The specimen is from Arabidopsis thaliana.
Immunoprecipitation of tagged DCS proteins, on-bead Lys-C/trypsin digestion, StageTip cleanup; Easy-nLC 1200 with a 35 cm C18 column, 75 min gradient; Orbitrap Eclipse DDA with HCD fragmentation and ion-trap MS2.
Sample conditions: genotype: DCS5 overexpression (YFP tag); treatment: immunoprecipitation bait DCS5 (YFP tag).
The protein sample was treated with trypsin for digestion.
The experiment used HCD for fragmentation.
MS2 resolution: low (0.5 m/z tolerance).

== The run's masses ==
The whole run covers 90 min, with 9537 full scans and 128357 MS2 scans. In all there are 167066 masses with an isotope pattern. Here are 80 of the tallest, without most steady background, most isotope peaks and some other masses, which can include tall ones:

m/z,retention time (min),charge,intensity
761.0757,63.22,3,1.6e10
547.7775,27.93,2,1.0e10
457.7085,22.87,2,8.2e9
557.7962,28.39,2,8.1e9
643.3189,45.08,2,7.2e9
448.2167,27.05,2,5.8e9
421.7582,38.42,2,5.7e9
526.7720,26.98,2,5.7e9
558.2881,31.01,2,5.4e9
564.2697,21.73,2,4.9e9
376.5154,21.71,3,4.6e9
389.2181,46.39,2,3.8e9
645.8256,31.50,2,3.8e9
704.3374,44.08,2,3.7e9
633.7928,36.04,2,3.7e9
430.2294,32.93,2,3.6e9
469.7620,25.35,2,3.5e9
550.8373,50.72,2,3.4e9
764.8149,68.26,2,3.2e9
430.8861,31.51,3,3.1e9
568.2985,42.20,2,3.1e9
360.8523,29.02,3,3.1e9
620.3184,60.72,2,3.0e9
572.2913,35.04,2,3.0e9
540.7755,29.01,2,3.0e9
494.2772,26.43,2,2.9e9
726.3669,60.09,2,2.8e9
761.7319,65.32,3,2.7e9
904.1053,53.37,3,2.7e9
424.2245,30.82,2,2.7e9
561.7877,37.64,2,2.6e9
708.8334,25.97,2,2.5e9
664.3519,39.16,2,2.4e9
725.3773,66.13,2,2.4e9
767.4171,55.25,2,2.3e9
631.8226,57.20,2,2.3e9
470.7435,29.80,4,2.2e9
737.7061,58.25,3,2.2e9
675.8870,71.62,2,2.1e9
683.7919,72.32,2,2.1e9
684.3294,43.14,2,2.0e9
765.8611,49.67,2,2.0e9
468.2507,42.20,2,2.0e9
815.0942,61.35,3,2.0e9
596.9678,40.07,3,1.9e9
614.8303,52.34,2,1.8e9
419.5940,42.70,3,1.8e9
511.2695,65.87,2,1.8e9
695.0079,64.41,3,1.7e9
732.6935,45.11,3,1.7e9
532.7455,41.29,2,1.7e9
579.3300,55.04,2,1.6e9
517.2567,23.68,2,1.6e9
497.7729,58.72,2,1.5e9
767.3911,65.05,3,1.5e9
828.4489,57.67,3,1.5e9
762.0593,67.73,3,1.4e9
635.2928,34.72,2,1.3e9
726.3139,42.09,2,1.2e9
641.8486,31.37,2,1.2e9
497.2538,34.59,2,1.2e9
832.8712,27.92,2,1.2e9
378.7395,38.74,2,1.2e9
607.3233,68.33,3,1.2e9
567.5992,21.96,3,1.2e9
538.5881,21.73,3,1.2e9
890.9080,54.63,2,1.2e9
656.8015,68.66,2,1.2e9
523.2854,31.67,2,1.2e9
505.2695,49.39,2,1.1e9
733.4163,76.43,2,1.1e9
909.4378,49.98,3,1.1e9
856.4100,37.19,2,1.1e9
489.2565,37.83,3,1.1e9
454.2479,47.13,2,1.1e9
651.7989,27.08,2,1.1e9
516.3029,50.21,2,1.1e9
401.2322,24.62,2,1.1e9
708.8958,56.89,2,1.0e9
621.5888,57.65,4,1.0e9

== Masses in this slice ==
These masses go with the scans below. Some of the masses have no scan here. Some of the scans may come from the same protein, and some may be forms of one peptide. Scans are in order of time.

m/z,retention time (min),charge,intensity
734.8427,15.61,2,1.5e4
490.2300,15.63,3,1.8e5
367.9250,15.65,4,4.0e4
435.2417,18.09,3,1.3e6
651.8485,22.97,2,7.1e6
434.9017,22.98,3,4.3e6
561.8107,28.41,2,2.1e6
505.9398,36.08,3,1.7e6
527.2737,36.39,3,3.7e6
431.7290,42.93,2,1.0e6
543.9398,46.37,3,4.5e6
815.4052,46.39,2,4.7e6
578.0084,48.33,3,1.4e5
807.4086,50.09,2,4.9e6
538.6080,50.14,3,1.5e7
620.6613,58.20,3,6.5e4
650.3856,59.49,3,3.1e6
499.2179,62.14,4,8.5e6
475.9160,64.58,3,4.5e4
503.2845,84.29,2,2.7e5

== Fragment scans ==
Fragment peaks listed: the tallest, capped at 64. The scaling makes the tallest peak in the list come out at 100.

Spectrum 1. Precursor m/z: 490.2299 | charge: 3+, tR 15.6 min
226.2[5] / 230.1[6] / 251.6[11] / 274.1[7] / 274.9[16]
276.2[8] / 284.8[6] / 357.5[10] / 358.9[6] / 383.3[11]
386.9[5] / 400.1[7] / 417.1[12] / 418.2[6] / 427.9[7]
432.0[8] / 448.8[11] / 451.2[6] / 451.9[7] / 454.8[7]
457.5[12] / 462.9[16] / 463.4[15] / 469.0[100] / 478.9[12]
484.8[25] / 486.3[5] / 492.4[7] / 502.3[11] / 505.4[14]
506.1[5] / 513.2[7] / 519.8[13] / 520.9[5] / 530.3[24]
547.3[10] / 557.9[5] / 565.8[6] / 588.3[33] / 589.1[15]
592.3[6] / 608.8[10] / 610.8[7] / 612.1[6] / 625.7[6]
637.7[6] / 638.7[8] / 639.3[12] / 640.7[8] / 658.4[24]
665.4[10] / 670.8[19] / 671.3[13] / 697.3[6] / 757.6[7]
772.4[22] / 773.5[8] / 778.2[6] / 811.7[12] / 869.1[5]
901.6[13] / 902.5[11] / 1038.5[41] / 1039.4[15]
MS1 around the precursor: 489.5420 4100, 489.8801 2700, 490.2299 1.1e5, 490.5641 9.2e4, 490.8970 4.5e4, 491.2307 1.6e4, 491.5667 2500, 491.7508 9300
Ions assigned:
- y4²⁺, 284.8
- y5 +E, 697.3
- b3 +MRE, 417.1
- b4 +L, 530.3
- b5 +Q, 658.4
- b6 +N, 772.4
- b7²⁺ +E, 451.2
- b8 +H, 1038.5
- b8²⁺, 519.8
- b9²⁺ +H, 588.3
- b4-NH3, 513.2
- a4, 502.3
- b6 iso1, 773.5
- b8 iso1, 1039.4
Call: MRELQNEHHM(+15.99)K
Probability: 99%
Protein: Dihydrolipoyl dehydrogenase 1, chloroplastic (LPD1, A8MS68) (or a close relative)

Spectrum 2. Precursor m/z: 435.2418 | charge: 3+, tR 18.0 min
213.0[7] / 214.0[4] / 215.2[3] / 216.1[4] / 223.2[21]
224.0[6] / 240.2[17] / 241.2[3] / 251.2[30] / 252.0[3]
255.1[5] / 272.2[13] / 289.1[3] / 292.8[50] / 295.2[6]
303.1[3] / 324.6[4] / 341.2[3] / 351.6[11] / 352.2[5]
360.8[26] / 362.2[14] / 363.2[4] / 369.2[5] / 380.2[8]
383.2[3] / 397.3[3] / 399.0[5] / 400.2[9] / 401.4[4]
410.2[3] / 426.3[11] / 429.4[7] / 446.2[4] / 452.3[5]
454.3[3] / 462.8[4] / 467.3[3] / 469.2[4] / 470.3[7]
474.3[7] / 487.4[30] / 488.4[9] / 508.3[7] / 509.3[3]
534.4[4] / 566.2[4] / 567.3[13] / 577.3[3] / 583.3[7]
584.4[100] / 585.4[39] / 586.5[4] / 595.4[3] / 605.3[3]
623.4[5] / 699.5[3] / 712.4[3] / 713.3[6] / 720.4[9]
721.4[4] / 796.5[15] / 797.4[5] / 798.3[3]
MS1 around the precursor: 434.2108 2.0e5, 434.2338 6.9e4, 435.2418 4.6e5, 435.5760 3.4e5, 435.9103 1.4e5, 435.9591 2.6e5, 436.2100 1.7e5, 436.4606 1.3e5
Ions assigned:
- y4, 508.3
- y5 +P, 605.3
- y6 +D, 720.4
- y6²⁺, 360.8
- b5, 584.4
- b5²⁺, 292.8
- b6 +D, 699.5
- b7 +P, 796.5
- y7-H2O²⁺, 380.2
- b5-NH3, 567.3
- b5 iso1, 585.4
- y6 iso1, 721.4
- b7 iso1, 797.4
Call: REIKGDPAYVR
Probability: 80%
Alternatives: another sequence or form, 20%
Protein: Probable aldo-keto reductase 3 (At1g60690, O22707), if the peptide is right

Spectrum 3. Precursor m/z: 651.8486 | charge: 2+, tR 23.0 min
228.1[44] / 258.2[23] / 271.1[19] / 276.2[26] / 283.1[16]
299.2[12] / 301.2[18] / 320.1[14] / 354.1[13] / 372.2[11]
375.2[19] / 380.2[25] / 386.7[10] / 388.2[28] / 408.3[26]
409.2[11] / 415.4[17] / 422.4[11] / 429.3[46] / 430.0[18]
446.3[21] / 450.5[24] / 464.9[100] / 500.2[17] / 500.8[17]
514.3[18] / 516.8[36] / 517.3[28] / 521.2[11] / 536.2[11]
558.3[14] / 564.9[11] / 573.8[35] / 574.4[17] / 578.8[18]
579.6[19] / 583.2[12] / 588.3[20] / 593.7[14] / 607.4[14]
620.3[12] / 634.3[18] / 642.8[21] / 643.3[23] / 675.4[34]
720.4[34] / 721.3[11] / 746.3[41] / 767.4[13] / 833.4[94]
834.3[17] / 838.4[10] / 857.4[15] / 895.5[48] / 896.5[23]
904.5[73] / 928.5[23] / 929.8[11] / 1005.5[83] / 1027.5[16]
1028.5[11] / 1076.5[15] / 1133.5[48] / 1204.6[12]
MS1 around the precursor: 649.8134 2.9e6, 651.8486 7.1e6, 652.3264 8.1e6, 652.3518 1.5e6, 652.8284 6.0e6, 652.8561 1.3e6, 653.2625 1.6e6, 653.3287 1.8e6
Ions assigned:
- y2 +EK, 276.2
- y3 +V, 375.2
- y4 +A, 446.3
- y5 +H, 583.2
- y7 +AL, 767.4
- y8 +A, 838.4
- y9 +G, 895.5
- y10²⁺ +H, 516.8
- y12²⁺ +GG, 573.8
- b4, 271.1
- b5 +H, 408.3
- b7 +GA, 536.2
- b8 +A, 607.4
- b9 +L, 720.4
- b10 +H, 857.4
- b11 +A, 928.5
- b11²⁺, 464.9
- b12 +V, 1027.5
- y2-H2O, 258.2
- a5, 380.2
- b10²⁺ or y4-NH3, 429.3
- p-H2O²⁺, 642.8
- b9 iso1, 721.3
- y9 iso1, 896.5
- b12 iso1, 1028.5
Call: GVGGHGAALHAVEK
Probability: 99%
Protein: Dihydrolipoyl dehydrogenase 1, chloroplastic (LPD1, A8MS68) (or a close relative)

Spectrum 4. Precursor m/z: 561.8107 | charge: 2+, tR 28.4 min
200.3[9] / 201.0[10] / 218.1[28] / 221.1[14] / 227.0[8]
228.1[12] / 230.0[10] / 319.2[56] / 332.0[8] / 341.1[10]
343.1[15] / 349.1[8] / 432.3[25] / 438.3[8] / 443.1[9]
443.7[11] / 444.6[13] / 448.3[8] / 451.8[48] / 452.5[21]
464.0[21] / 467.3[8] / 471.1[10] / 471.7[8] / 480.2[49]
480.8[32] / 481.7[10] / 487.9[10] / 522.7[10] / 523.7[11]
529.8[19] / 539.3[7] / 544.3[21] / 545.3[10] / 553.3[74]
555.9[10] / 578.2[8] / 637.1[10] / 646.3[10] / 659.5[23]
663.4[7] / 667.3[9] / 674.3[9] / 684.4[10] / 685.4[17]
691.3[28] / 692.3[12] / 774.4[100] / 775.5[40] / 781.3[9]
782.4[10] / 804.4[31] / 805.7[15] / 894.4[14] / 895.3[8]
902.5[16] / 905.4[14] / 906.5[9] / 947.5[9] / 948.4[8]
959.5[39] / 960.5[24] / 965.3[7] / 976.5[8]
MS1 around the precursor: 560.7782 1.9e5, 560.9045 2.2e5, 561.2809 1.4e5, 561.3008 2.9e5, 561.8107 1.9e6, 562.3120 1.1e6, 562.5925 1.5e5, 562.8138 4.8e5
Ions assigned:
- y2 +AK, 218.1
- y3 +T, 319.2
- y4 +I, 432.3
- y5 +I, 545.3
- y6 +N, 659.5
- y7 +D, 774.4
- y8 +K, 902.5
- y8²⁺, 451.8
- y9 +G, 959.5
- y9²⁺, 480.2
- b2 +YG, 221.1
- b3 +K, 349.1
- b5 +DN, 578.2
- b6 +I, 691.3
- b7 +I, 804.4
- b8 +T, 905.4
- b9 +A, 976.5
- b3-NH3, 332.0
- b6-NH3, 674.3
- a6, 663.4
- p-H2O²⁺, 553.3
- b6 iso1, 692.3
- y7 iso1, 775.5
- b8 iso1, 906.5
- y9 iso1, 960.5
Call: YGKDNIITAK
Probability: 99%
Protein: Dihydrolipoyl dehydrogenase 1, chloroplastic (LPD1, A8MS68)

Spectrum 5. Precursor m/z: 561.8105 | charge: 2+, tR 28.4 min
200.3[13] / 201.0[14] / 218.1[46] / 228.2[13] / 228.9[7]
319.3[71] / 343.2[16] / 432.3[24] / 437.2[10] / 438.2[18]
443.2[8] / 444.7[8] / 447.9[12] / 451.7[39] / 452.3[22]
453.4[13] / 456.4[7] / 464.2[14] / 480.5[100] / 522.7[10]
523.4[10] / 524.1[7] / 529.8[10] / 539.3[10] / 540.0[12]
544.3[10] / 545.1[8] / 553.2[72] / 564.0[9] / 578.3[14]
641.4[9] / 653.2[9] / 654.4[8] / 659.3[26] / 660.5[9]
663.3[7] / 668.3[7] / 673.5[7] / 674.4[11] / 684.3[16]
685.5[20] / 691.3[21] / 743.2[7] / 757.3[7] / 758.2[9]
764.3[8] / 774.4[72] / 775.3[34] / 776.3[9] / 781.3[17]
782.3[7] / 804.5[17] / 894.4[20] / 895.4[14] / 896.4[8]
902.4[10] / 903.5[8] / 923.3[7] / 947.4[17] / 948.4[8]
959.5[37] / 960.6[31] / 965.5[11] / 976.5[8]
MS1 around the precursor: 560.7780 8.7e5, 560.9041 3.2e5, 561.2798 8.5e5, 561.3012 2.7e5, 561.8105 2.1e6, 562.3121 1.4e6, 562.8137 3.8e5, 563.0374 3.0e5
The same precursor as scan 4 and at about the same time. Recurring here: that scan's y3, y4, y6, y7, y8, y8²⁺, y9 and y9²⁺.
Ions assigned:
- y2 +AK, 218.1
- y3 +T, 319.3
- y4 +I, 432.3
- y6 +NI, 659.3
- y7 +D, 774.4
- y8 +K, 902.4
- y8²⁺, 451.7
- y9 +G, 959.5
- y9²⁺, 480.5
- b4, 464.2
- b5 +N, 578.3
- b6 +I, 691.3
- b7 +I, 804.5
- b9 +TA, 976.5
- y6-H2O, 641.4
- b6-H2O, 673.5
- a6, 663.3
- p-H2O²⁺, 553.2
- y6 iso1, 660.5
- y7 iso1, 775.3
Call: YGKDNIITAK
Probability: 99%
Protein: Dihydrolipoyl dehydrogenase 1, chloroplastic (LPD1, A8MS68)

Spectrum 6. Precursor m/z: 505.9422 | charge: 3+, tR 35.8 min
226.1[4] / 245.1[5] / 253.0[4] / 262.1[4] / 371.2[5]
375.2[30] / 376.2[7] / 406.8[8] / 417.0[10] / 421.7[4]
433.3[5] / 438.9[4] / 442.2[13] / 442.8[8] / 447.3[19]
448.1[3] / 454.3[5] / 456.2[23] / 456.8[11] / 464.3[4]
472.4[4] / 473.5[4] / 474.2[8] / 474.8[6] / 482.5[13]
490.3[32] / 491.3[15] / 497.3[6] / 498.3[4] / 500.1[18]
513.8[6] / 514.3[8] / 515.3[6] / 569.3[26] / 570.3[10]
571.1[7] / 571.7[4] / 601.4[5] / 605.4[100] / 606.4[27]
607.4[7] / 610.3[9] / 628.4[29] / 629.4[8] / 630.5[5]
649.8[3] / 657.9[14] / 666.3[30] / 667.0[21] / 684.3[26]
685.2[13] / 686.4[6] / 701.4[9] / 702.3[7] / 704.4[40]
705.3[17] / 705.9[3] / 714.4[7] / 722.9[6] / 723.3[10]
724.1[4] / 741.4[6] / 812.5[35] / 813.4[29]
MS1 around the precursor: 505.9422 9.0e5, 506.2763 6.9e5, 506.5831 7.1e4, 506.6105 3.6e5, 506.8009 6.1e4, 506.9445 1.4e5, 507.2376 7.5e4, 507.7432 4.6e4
Ions assigned:
- y2 +SR, 262.1
- y3 +L, 375.2
- y4 +D, 490.3
- y5 +D, 605.4
- y6 +V, 704.4
- y7²⁺ +K, 417.0
- y8²⁺ +D, 474.2
- y12²⁺, 723.3
- y12³⁺, 482.5
- b4, 454.3
- b5 +D, 569.3
- b6 +D, 684.3
- b7 +K, 812.5
- b8²⁺ +V, 456.2
- b9²⁺ +D, 513.8
- y2-NH3, 245.1
- b8-H2O²⁺, 447.3
- y11²⁺ or b6-H2O, 666.3
- p-H2O³⁺, 500.1
- y3 iso1, 376.2
- b5 iso1, 570.3
- y5 iso1, 606.4
- b6 iso1, 685.2
- y6 iso1, 705.3
Call: ALLRDDKVDDLSR
Probability: 99%
Protein: Cullin-1 (AT9943_LOCUS14653, A0A7G2EVP4)

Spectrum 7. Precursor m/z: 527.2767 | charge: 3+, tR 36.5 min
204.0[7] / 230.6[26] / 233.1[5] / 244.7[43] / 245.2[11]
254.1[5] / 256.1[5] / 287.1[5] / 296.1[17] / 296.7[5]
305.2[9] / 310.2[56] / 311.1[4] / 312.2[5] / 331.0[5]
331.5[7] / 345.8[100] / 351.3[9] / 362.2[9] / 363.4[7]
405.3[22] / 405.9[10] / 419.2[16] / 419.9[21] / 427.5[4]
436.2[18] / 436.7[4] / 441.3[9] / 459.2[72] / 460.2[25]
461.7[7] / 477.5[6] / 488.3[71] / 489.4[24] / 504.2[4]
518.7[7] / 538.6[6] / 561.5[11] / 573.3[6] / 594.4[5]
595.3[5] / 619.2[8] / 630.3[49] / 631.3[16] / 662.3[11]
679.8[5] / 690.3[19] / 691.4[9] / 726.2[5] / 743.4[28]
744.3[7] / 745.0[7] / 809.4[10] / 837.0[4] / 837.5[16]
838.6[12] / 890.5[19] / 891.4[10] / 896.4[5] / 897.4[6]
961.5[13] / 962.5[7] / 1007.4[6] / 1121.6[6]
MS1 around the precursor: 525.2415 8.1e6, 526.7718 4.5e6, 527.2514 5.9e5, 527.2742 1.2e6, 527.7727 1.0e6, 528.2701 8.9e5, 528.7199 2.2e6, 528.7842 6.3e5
Ions assigned:
- y2 +GK, 204.0
- y3 +T, 305.2
- y4 +G, 362.2
- y5 +P, 459.2
- y6 +N, 573.3
- y7 +G, 630.3
- y8 +L, 743.4
- y9 +F, 890.5
- y10 +A, 961.5
- b2 +RP, 254.1
- b3 +P, 351.3
- b4 +H, 488.3
- b4²⁺, 244.7
- b5 +M, 619.2
- b5²⁺, 310.2
- b6 +A, 690.3
- b6²⁺, 345.8
- b7 +F, 837.5
- b7²⁺, 419.2
- b9 +LG, 1007.4
- b9²⁺, 504.2
- b10 +N, 1121.6
- b10²⁺, 561.5
- y5-H2O, 441.3
- b13-H2O²⁺, 679.8
- a6, 662.3
- y5 iso1, 460.2
- b4 iso1, 489.4
- y7 iso1, 631.3
- b6 iso1, 691.4
- y8 iso1, 744.3
- y9 iso1, 891.4
- y10 iso1, 962.5
Call: RPPHMAFLGNPGTGK
Probability: 99%
Protein: AAA-type ATPase family protein / ankyrin repeat family protein (At3g24530, Q9C5C7)

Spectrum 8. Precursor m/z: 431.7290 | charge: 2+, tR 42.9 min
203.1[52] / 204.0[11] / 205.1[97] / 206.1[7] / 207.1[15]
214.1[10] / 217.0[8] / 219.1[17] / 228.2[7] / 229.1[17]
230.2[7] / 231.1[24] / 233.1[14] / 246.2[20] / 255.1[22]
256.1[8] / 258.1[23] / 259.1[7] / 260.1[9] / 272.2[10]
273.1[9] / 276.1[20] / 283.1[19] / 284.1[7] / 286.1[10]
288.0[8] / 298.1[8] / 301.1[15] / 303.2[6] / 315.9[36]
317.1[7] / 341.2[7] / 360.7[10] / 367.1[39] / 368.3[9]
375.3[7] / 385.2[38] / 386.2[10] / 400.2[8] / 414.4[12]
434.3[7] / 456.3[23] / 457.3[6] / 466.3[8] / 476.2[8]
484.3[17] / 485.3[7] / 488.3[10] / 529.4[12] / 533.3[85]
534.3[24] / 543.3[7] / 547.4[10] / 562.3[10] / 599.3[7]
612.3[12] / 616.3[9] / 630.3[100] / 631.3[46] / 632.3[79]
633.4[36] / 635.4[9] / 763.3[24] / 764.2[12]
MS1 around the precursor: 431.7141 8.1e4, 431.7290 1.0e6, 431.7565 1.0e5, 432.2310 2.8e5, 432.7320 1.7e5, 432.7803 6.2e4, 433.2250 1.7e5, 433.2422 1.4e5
Ions assigned:
- y2 +VK, 246.2
- y3 +E, 375.3
- y4 +T, 476.2
- y5 +G, 533.3
- y6 +V, 632.3
- b2 +TE, 231.1
- b5 +VGT, 488.3
- y2-H2O, 228.2
- b6-H2O, 599.3
- a2, 203.1
- y5 iso1, 534.3
- y6 iso1, 633.4
Call: TEVGTEVK
Probability: 98%
Protein: Flavonol 3-O-glucosyltransferase (UGT78D2, Q9LFJ8)

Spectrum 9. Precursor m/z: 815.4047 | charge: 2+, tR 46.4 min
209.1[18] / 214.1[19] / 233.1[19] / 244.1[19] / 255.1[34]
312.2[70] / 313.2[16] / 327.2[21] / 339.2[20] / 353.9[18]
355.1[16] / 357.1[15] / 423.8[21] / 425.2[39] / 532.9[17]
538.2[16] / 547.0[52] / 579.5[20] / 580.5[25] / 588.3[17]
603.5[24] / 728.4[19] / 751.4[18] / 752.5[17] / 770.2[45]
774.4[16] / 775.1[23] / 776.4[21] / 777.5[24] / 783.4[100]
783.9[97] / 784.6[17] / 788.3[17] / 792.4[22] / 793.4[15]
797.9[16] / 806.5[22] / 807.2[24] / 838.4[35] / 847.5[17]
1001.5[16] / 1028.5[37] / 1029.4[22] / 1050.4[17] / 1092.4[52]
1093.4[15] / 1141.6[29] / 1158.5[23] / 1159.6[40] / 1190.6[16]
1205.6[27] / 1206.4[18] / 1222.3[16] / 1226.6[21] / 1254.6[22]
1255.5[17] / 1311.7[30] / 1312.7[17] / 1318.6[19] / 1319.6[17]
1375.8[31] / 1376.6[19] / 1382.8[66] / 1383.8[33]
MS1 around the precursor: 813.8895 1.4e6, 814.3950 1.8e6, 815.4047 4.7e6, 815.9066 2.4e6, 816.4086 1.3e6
Ions assigned:
- y2 +VH, 255.1
- y3 +G, 312.2
- y4 +L, 425.2
- y8, 838.4
- y10 +PD, 1050.4
- b6, 792.4
- b9 +NGE, 1092.4
- b9²⁺, 547.0
- b10 +I, 1205.6
- b11 +L, 1318.6
- b12 +G, 1375.8
- b6-H2O, 774.4
- a2, 233.1
- p-H2O²⁺, 806.5
- b6 iso1, 793.4
- b9 iso1, 1093.4
- b10 iso1, 1206.4
- b11 iso1, 1319.6
- b12 iso1, 1376.6
Call: M(+15.99)IYRPDNGEILGVH
Probability: 99%
Protein: Dihydrolipoyl dehydrogenase 1, chloroplastic (LPD1, A8MS68) (or a close relative)

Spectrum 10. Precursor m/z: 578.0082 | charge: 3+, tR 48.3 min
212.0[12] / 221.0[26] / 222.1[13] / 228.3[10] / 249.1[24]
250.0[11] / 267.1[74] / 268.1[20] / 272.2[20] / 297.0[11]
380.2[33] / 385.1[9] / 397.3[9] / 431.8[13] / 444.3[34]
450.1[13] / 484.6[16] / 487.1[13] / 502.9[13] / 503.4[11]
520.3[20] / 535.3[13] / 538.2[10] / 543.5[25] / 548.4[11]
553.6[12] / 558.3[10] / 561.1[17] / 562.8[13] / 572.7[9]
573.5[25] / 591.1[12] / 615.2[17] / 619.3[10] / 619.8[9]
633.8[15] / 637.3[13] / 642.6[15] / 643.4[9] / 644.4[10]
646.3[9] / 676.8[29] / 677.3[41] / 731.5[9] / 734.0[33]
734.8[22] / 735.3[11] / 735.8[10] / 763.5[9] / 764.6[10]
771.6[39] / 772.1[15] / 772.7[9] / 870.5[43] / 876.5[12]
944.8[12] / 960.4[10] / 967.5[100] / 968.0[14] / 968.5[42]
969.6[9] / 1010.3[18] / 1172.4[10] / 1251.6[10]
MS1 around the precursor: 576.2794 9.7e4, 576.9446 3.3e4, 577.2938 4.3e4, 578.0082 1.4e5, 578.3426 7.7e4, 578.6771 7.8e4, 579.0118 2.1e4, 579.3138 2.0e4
Ions assigned:
- y4, 444.3
- y5 +V, 543.5
- y5²⁺, 272.2
- y6 +V, 642.6
- y7 +E, 771.6
- y8 +V, 870.5
- y9 +P, 967.5
- y9²⁺, 484.6
- y10²⁺ +K, 548.4
- y12²⁺ +AV, 633.8
- y13²⁺ +S, 677.3
- y15³⁺ +HI, 535.3
- b2 +EH, 267.1
- b3 +I, 380.2
- b5 +SA, 538.2
- b6 +V, 637.3
- b8²⁺ +KP, 431.8
- b2-H2O, 249.1
- b6-H2O, 619.3
- b5-H2O or b15³⁺, 520.3
Call: EHISAVKPVEVVGVIR
Probability: 99%
Protein: Surfeit locus protein 1 (SURF1, Q9SE51)

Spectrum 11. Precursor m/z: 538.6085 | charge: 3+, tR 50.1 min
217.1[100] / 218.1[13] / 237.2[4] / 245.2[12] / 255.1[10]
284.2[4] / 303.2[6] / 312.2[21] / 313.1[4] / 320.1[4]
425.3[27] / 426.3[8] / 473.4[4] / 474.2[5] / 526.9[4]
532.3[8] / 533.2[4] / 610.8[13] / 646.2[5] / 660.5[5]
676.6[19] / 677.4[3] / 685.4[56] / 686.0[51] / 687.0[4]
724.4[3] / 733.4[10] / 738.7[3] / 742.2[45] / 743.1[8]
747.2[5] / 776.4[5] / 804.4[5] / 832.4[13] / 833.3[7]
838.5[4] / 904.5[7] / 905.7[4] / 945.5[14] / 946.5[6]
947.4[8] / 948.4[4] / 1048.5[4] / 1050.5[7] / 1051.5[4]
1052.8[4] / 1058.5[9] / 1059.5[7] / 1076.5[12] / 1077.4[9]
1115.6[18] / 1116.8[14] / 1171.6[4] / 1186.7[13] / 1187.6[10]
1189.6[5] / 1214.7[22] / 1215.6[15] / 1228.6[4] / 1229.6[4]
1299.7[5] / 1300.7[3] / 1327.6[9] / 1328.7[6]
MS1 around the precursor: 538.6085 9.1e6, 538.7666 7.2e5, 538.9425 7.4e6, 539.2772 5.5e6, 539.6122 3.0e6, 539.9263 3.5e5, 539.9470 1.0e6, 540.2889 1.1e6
Compared with scan 9, this peptide measures about 15.99 Da lighter. Recurring here: that scan's y2, y3, y4, y8 and y10. Shifted by that mass: scan 9's b6 to 776.4, b9 to 1076.5, b10 to 1189.6.
Ions assigned:
- y2 +VH, 255.1
- y3 +G, 312.2
- y4 +L, 425.3
- y7 +GEI, 724.4
- y8 +N, 838.5
- y10 +PD, 1050.5
- y12²⁺ +YR, 685.4
- y13²⁺ +I, 742.2
- b2 +MI, 245.2
- b6, 776.4
- b8 +NG, 947.4
- b8²⁺, 474.2
- b9 +E, 1076.5
- b10 +I, 1189.6
- y2-H2O, 237.2
- b9-H2O, 1058.5
- b10-H2O, 1171.6
- a2, 217.1
- y4 iso1, 426.3
- b8 iso1, 948.4
- y10 iso1, 1051.5
- b9 iso1, 1077.4
Call: MIYRPDNGEILGVH
Probability: 99%
Protein: Dihydrolipoyl dehydrogenase 1, chloroplastic (LPD1, A8MS68) (or a close relative)

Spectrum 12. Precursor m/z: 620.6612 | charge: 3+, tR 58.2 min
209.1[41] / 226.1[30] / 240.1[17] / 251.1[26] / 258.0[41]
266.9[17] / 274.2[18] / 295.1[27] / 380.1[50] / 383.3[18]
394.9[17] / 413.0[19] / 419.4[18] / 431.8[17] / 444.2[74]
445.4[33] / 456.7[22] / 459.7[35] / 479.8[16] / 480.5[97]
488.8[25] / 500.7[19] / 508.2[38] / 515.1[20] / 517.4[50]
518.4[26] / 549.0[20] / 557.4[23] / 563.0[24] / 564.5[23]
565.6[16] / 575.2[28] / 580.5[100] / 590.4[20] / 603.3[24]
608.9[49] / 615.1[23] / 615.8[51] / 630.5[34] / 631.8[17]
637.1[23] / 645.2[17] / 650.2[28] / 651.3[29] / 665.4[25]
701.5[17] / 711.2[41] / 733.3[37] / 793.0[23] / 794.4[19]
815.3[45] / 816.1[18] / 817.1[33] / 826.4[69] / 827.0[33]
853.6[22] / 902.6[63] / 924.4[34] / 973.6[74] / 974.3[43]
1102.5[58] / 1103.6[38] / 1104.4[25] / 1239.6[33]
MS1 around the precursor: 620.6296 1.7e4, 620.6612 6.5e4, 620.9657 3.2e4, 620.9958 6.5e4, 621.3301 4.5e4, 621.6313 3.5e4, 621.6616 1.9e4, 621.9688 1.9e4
Ions assigned:
- y5, 517.4
- y6 +I, 630.5
- y7 +A, 701.5
- y8 +N, 815.3
- y9 +S, 902.6
- y10 +A, 973.6
- y11 +E, 1102.5
- y12 +H, 1239.6
- y14²⁺ +LI, 733.3
- y16²⁺ +AD, 826.4
- y17³⁺ +A, 575.2
- b2 +HA, 209.1
- b5 +ADL, 508.2
- b8²⁺ +IHE, 444.2
- b9²⁺ +A, 479.8
- b11²⁺ +SN, 580.5
- b12²⁺ +A, 615.8
- b16²⁺, 793.0
- b6-H2O, 603.3
- y11 iso1, 1103.6
Call: HAADLIHEASNAIALGTR
Probability: 99%
Protein: Dihydrolipoyl dehydrogenase 1, chloroplastic (LPD1, A8MS68) (or a close relative)

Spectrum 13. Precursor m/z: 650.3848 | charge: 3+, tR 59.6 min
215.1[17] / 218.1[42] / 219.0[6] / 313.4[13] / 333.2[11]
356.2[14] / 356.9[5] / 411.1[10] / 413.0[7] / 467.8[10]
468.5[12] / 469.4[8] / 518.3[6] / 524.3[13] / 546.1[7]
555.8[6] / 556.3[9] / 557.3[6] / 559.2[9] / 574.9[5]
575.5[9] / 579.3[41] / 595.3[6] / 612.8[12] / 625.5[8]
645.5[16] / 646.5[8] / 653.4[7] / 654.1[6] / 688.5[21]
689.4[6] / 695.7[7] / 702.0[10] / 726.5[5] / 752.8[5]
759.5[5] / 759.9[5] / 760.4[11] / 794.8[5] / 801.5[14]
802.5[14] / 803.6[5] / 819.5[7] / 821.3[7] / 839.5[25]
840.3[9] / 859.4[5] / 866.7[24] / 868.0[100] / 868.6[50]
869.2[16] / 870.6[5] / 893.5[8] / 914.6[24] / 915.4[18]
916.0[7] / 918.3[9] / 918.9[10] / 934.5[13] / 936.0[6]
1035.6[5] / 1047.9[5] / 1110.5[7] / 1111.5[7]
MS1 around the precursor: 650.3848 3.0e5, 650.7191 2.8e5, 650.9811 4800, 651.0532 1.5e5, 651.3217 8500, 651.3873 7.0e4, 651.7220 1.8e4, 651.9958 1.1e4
Ions assigned:
- y2 +AK, 218.1
- y3 +D, 333.2
- y5 +LI, 559.2
- y6 +E, 688.5
- y7 +I, 801.5
- y8 +L, 914.6
- y10²⁺ +PV, 556.3
- y15²⁺, 819.5
- y16²⁺ +P, 868.0
- y16³⁺, 579.3
- y17²⁺ +T, 918.9
- y17³⁺, 612.8
- b2 +IT, 215.1
- b7²⁺, 356.2
- b8 +K, 839.5
- b10 +PV, 1035.6
- b10²⁺, 518.3
- b11²⁺ +L, 574.9
- b16²⁺, 866.7
- y6 iso1, 689.4
Call: ITPARDGKPVLIELIDAK
Probability: 99%
Protein: Dihydrolipoyl dehydrogenase 1, chloroplastic (LPD1, A8MS68)

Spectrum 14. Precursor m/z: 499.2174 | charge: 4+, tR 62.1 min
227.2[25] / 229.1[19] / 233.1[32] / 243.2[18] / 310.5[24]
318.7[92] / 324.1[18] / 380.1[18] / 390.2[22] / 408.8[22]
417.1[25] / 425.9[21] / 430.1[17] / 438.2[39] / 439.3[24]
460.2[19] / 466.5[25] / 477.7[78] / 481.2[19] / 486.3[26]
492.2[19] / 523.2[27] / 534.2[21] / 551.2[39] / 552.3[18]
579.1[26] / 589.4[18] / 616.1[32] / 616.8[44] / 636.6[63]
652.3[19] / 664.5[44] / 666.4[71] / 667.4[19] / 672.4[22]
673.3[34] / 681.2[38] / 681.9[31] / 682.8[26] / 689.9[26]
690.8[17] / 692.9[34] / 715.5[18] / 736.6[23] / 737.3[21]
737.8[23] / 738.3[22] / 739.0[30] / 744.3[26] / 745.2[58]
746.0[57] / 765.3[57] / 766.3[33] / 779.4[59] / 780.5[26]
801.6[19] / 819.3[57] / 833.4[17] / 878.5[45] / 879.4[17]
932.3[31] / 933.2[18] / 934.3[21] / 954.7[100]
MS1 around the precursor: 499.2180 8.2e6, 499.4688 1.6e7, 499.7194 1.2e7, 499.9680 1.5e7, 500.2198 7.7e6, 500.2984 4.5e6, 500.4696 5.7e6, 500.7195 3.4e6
Ions assigned: no assignments
Call: no confident match

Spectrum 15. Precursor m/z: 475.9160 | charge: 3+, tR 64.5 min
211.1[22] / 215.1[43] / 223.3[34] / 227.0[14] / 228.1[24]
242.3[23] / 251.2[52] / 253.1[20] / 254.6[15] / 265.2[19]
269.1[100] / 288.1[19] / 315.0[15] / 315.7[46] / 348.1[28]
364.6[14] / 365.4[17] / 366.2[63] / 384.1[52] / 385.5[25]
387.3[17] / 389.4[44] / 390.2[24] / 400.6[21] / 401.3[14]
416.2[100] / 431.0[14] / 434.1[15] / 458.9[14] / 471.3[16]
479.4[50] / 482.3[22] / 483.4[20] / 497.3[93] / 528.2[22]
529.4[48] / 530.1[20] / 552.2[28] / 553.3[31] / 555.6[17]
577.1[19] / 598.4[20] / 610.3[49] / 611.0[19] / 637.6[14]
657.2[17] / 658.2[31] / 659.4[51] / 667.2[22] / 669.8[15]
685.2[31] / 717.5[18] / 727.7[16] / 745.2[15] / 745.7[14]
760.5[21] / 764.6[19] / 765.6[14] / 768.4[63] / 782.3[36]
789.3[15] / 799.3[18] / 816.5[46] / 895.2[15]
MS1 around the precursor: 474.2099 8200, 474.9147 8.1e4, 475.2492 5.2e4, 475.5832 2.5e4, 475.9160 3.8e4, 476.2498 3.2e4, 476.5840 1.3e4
Ions assigned:
- y2 +HL, 269.1
- y3 +D, 384.1
- y4 +L, 497.3
- y5 +L, 610.3
- y7 +SA, 768.4
- y12²⁺, 685.2
- b4, 416.2
- b5 +I, 529.4
- b5²⁺, 265.2
- b6 +E, 658.2
- b7 +S, 745.2
- b8 +A, 816.5
- y2-H2O, 251.2
Call: GSRDIESALLDHL
Probability: 99%
Protein: Cullin-1 (AT9943_LOCUS14653, A0A7G2EVP4)

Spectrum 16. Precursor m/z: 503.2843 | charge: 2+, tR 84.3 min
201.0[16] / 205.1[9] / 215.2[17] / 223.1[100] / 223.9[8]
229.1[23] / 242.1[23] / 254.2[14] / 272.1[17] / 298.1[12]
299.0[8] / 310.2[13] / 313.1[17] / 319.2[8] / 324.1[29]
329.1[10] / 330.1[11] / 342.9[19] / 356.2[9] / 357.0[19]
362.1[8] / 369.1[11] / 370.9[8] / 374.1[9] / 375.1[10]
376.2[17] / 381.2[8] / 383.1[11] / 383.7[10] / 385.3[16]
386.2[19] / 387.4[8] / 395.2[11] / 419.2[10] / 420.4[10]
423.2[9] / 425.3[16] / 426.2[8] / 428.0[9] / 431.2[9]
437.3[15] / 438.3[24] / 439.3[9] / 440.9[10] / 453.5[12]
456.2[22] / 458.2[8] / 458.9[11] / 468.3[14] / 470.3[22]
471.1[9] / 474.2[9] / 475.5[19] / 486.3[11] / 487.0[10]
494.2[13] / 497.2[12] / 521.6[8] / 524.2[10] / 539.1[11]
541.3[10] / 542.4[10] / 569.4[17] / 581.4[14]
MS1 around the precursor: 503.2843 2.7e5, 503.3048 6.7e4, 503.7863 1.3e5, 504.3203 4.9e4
Ions assigned:
- y2 +GF, 223.1
- y3 +T, 324.1
- y4 +L, 437.3
- b3 +ALG, 242.1
- b5 +VD, 456.2
- b6 +I, 569.4
- p-H2O²⁺, 494.2
Call: ALGVDILTGF
Probability: 50%
Alternatives: AIGVDILTGF, 50%
Protein: Dihydrolipoyl dehydrogenase 1, chloroplastic (LPD1, A8MS68) (or a close relative)

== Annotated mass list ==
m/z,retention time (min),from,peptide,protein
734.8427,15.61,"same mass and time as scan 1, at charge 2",MRELQNEHHM(+15.99)K,LPD1 (or a close relative)
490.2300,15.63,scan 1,MRELQNEHHM(+15.99)K,LPD1 (or a close relative)
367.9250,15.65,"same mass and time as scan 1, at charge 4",MRELQNEHHM(+15.99)K,LPD1 (or a close relative)
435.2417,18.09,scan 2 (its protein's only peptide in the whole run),REIKGDPAYVR (uncertain),"At1g60690, if the peptide is right (rests on one peptide)"
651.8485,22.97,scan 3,GVGGHGAALHAVEK,LPD1 (or a close relative)
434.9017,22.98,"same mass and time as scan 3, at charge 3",GVGGHGAALHAVEK,LPD1 (or a close relative)
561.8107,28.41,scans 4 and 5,YGKDNIITAK,LPD1
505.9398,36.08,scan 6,ALLRDDKVDDLSR,Cullin-1 (A0A7G2EVP4)
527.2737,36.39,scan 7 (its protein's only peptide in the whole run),RPPHMAFLGNPGTGK,AAA-type ATPase family protein / ankyrin repeat family protein (Q9C5C7) (rests on one peptide)
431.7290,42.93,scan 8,TEVGTEVK,UGT78D2
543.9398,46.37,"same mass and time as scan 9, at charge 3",M(+15.99)IYRPDNGEILGVH,LPD1 (or a close relative)
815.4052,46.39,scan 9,M(+15.99)IYRPDNGEILGVH,LPD1 (or a close relative)
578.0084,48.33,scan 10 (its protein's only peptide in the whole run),EHISAVKPVEVVGVIR,SURF1 (rests on one peptide)
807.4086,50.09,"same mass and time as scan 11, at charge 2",MIYRPDNGEILGVH,LPD1 (or a close relative)
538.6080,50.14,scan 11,MIYRPDNGEILGVH,LPD1 (or a close relative)
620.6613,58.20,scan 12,HAADLIHEASNAIALGTR,LPD1 (or a close relative)
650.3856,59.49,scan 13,ITPARDGKPVLIELIDAK,LPD1
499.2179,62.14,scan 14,not assigned,-
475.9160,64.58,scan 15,GSRDIESALLDHL,Cullin-1 (A0A7G2EVP4)
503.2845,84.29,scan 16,ALGVDILTGF (I or L uncertain),LPD1 (or a close relative)

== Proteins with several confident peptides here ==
- Scans 1, 3, 4, 5, 9, 11, 12, 13 and 16: 7 peptides of Dihydrolipoyl dehydrogenase 1, chloroplastic (LPD1, A8MS68). These scans cover residues 95-108, 142-152, 189-198, 209-218, 322-339, 493-506 and 511-528 of its 623 residues. 5 of the peptides could also come from a close relative.
- Scans 6 and 15: 2 peptides of Cullin-1 (AT9943_LOCUS14653, A0A7G2EVP4). These scans cover residues 273-285 and 891-903 of its 1007 residues.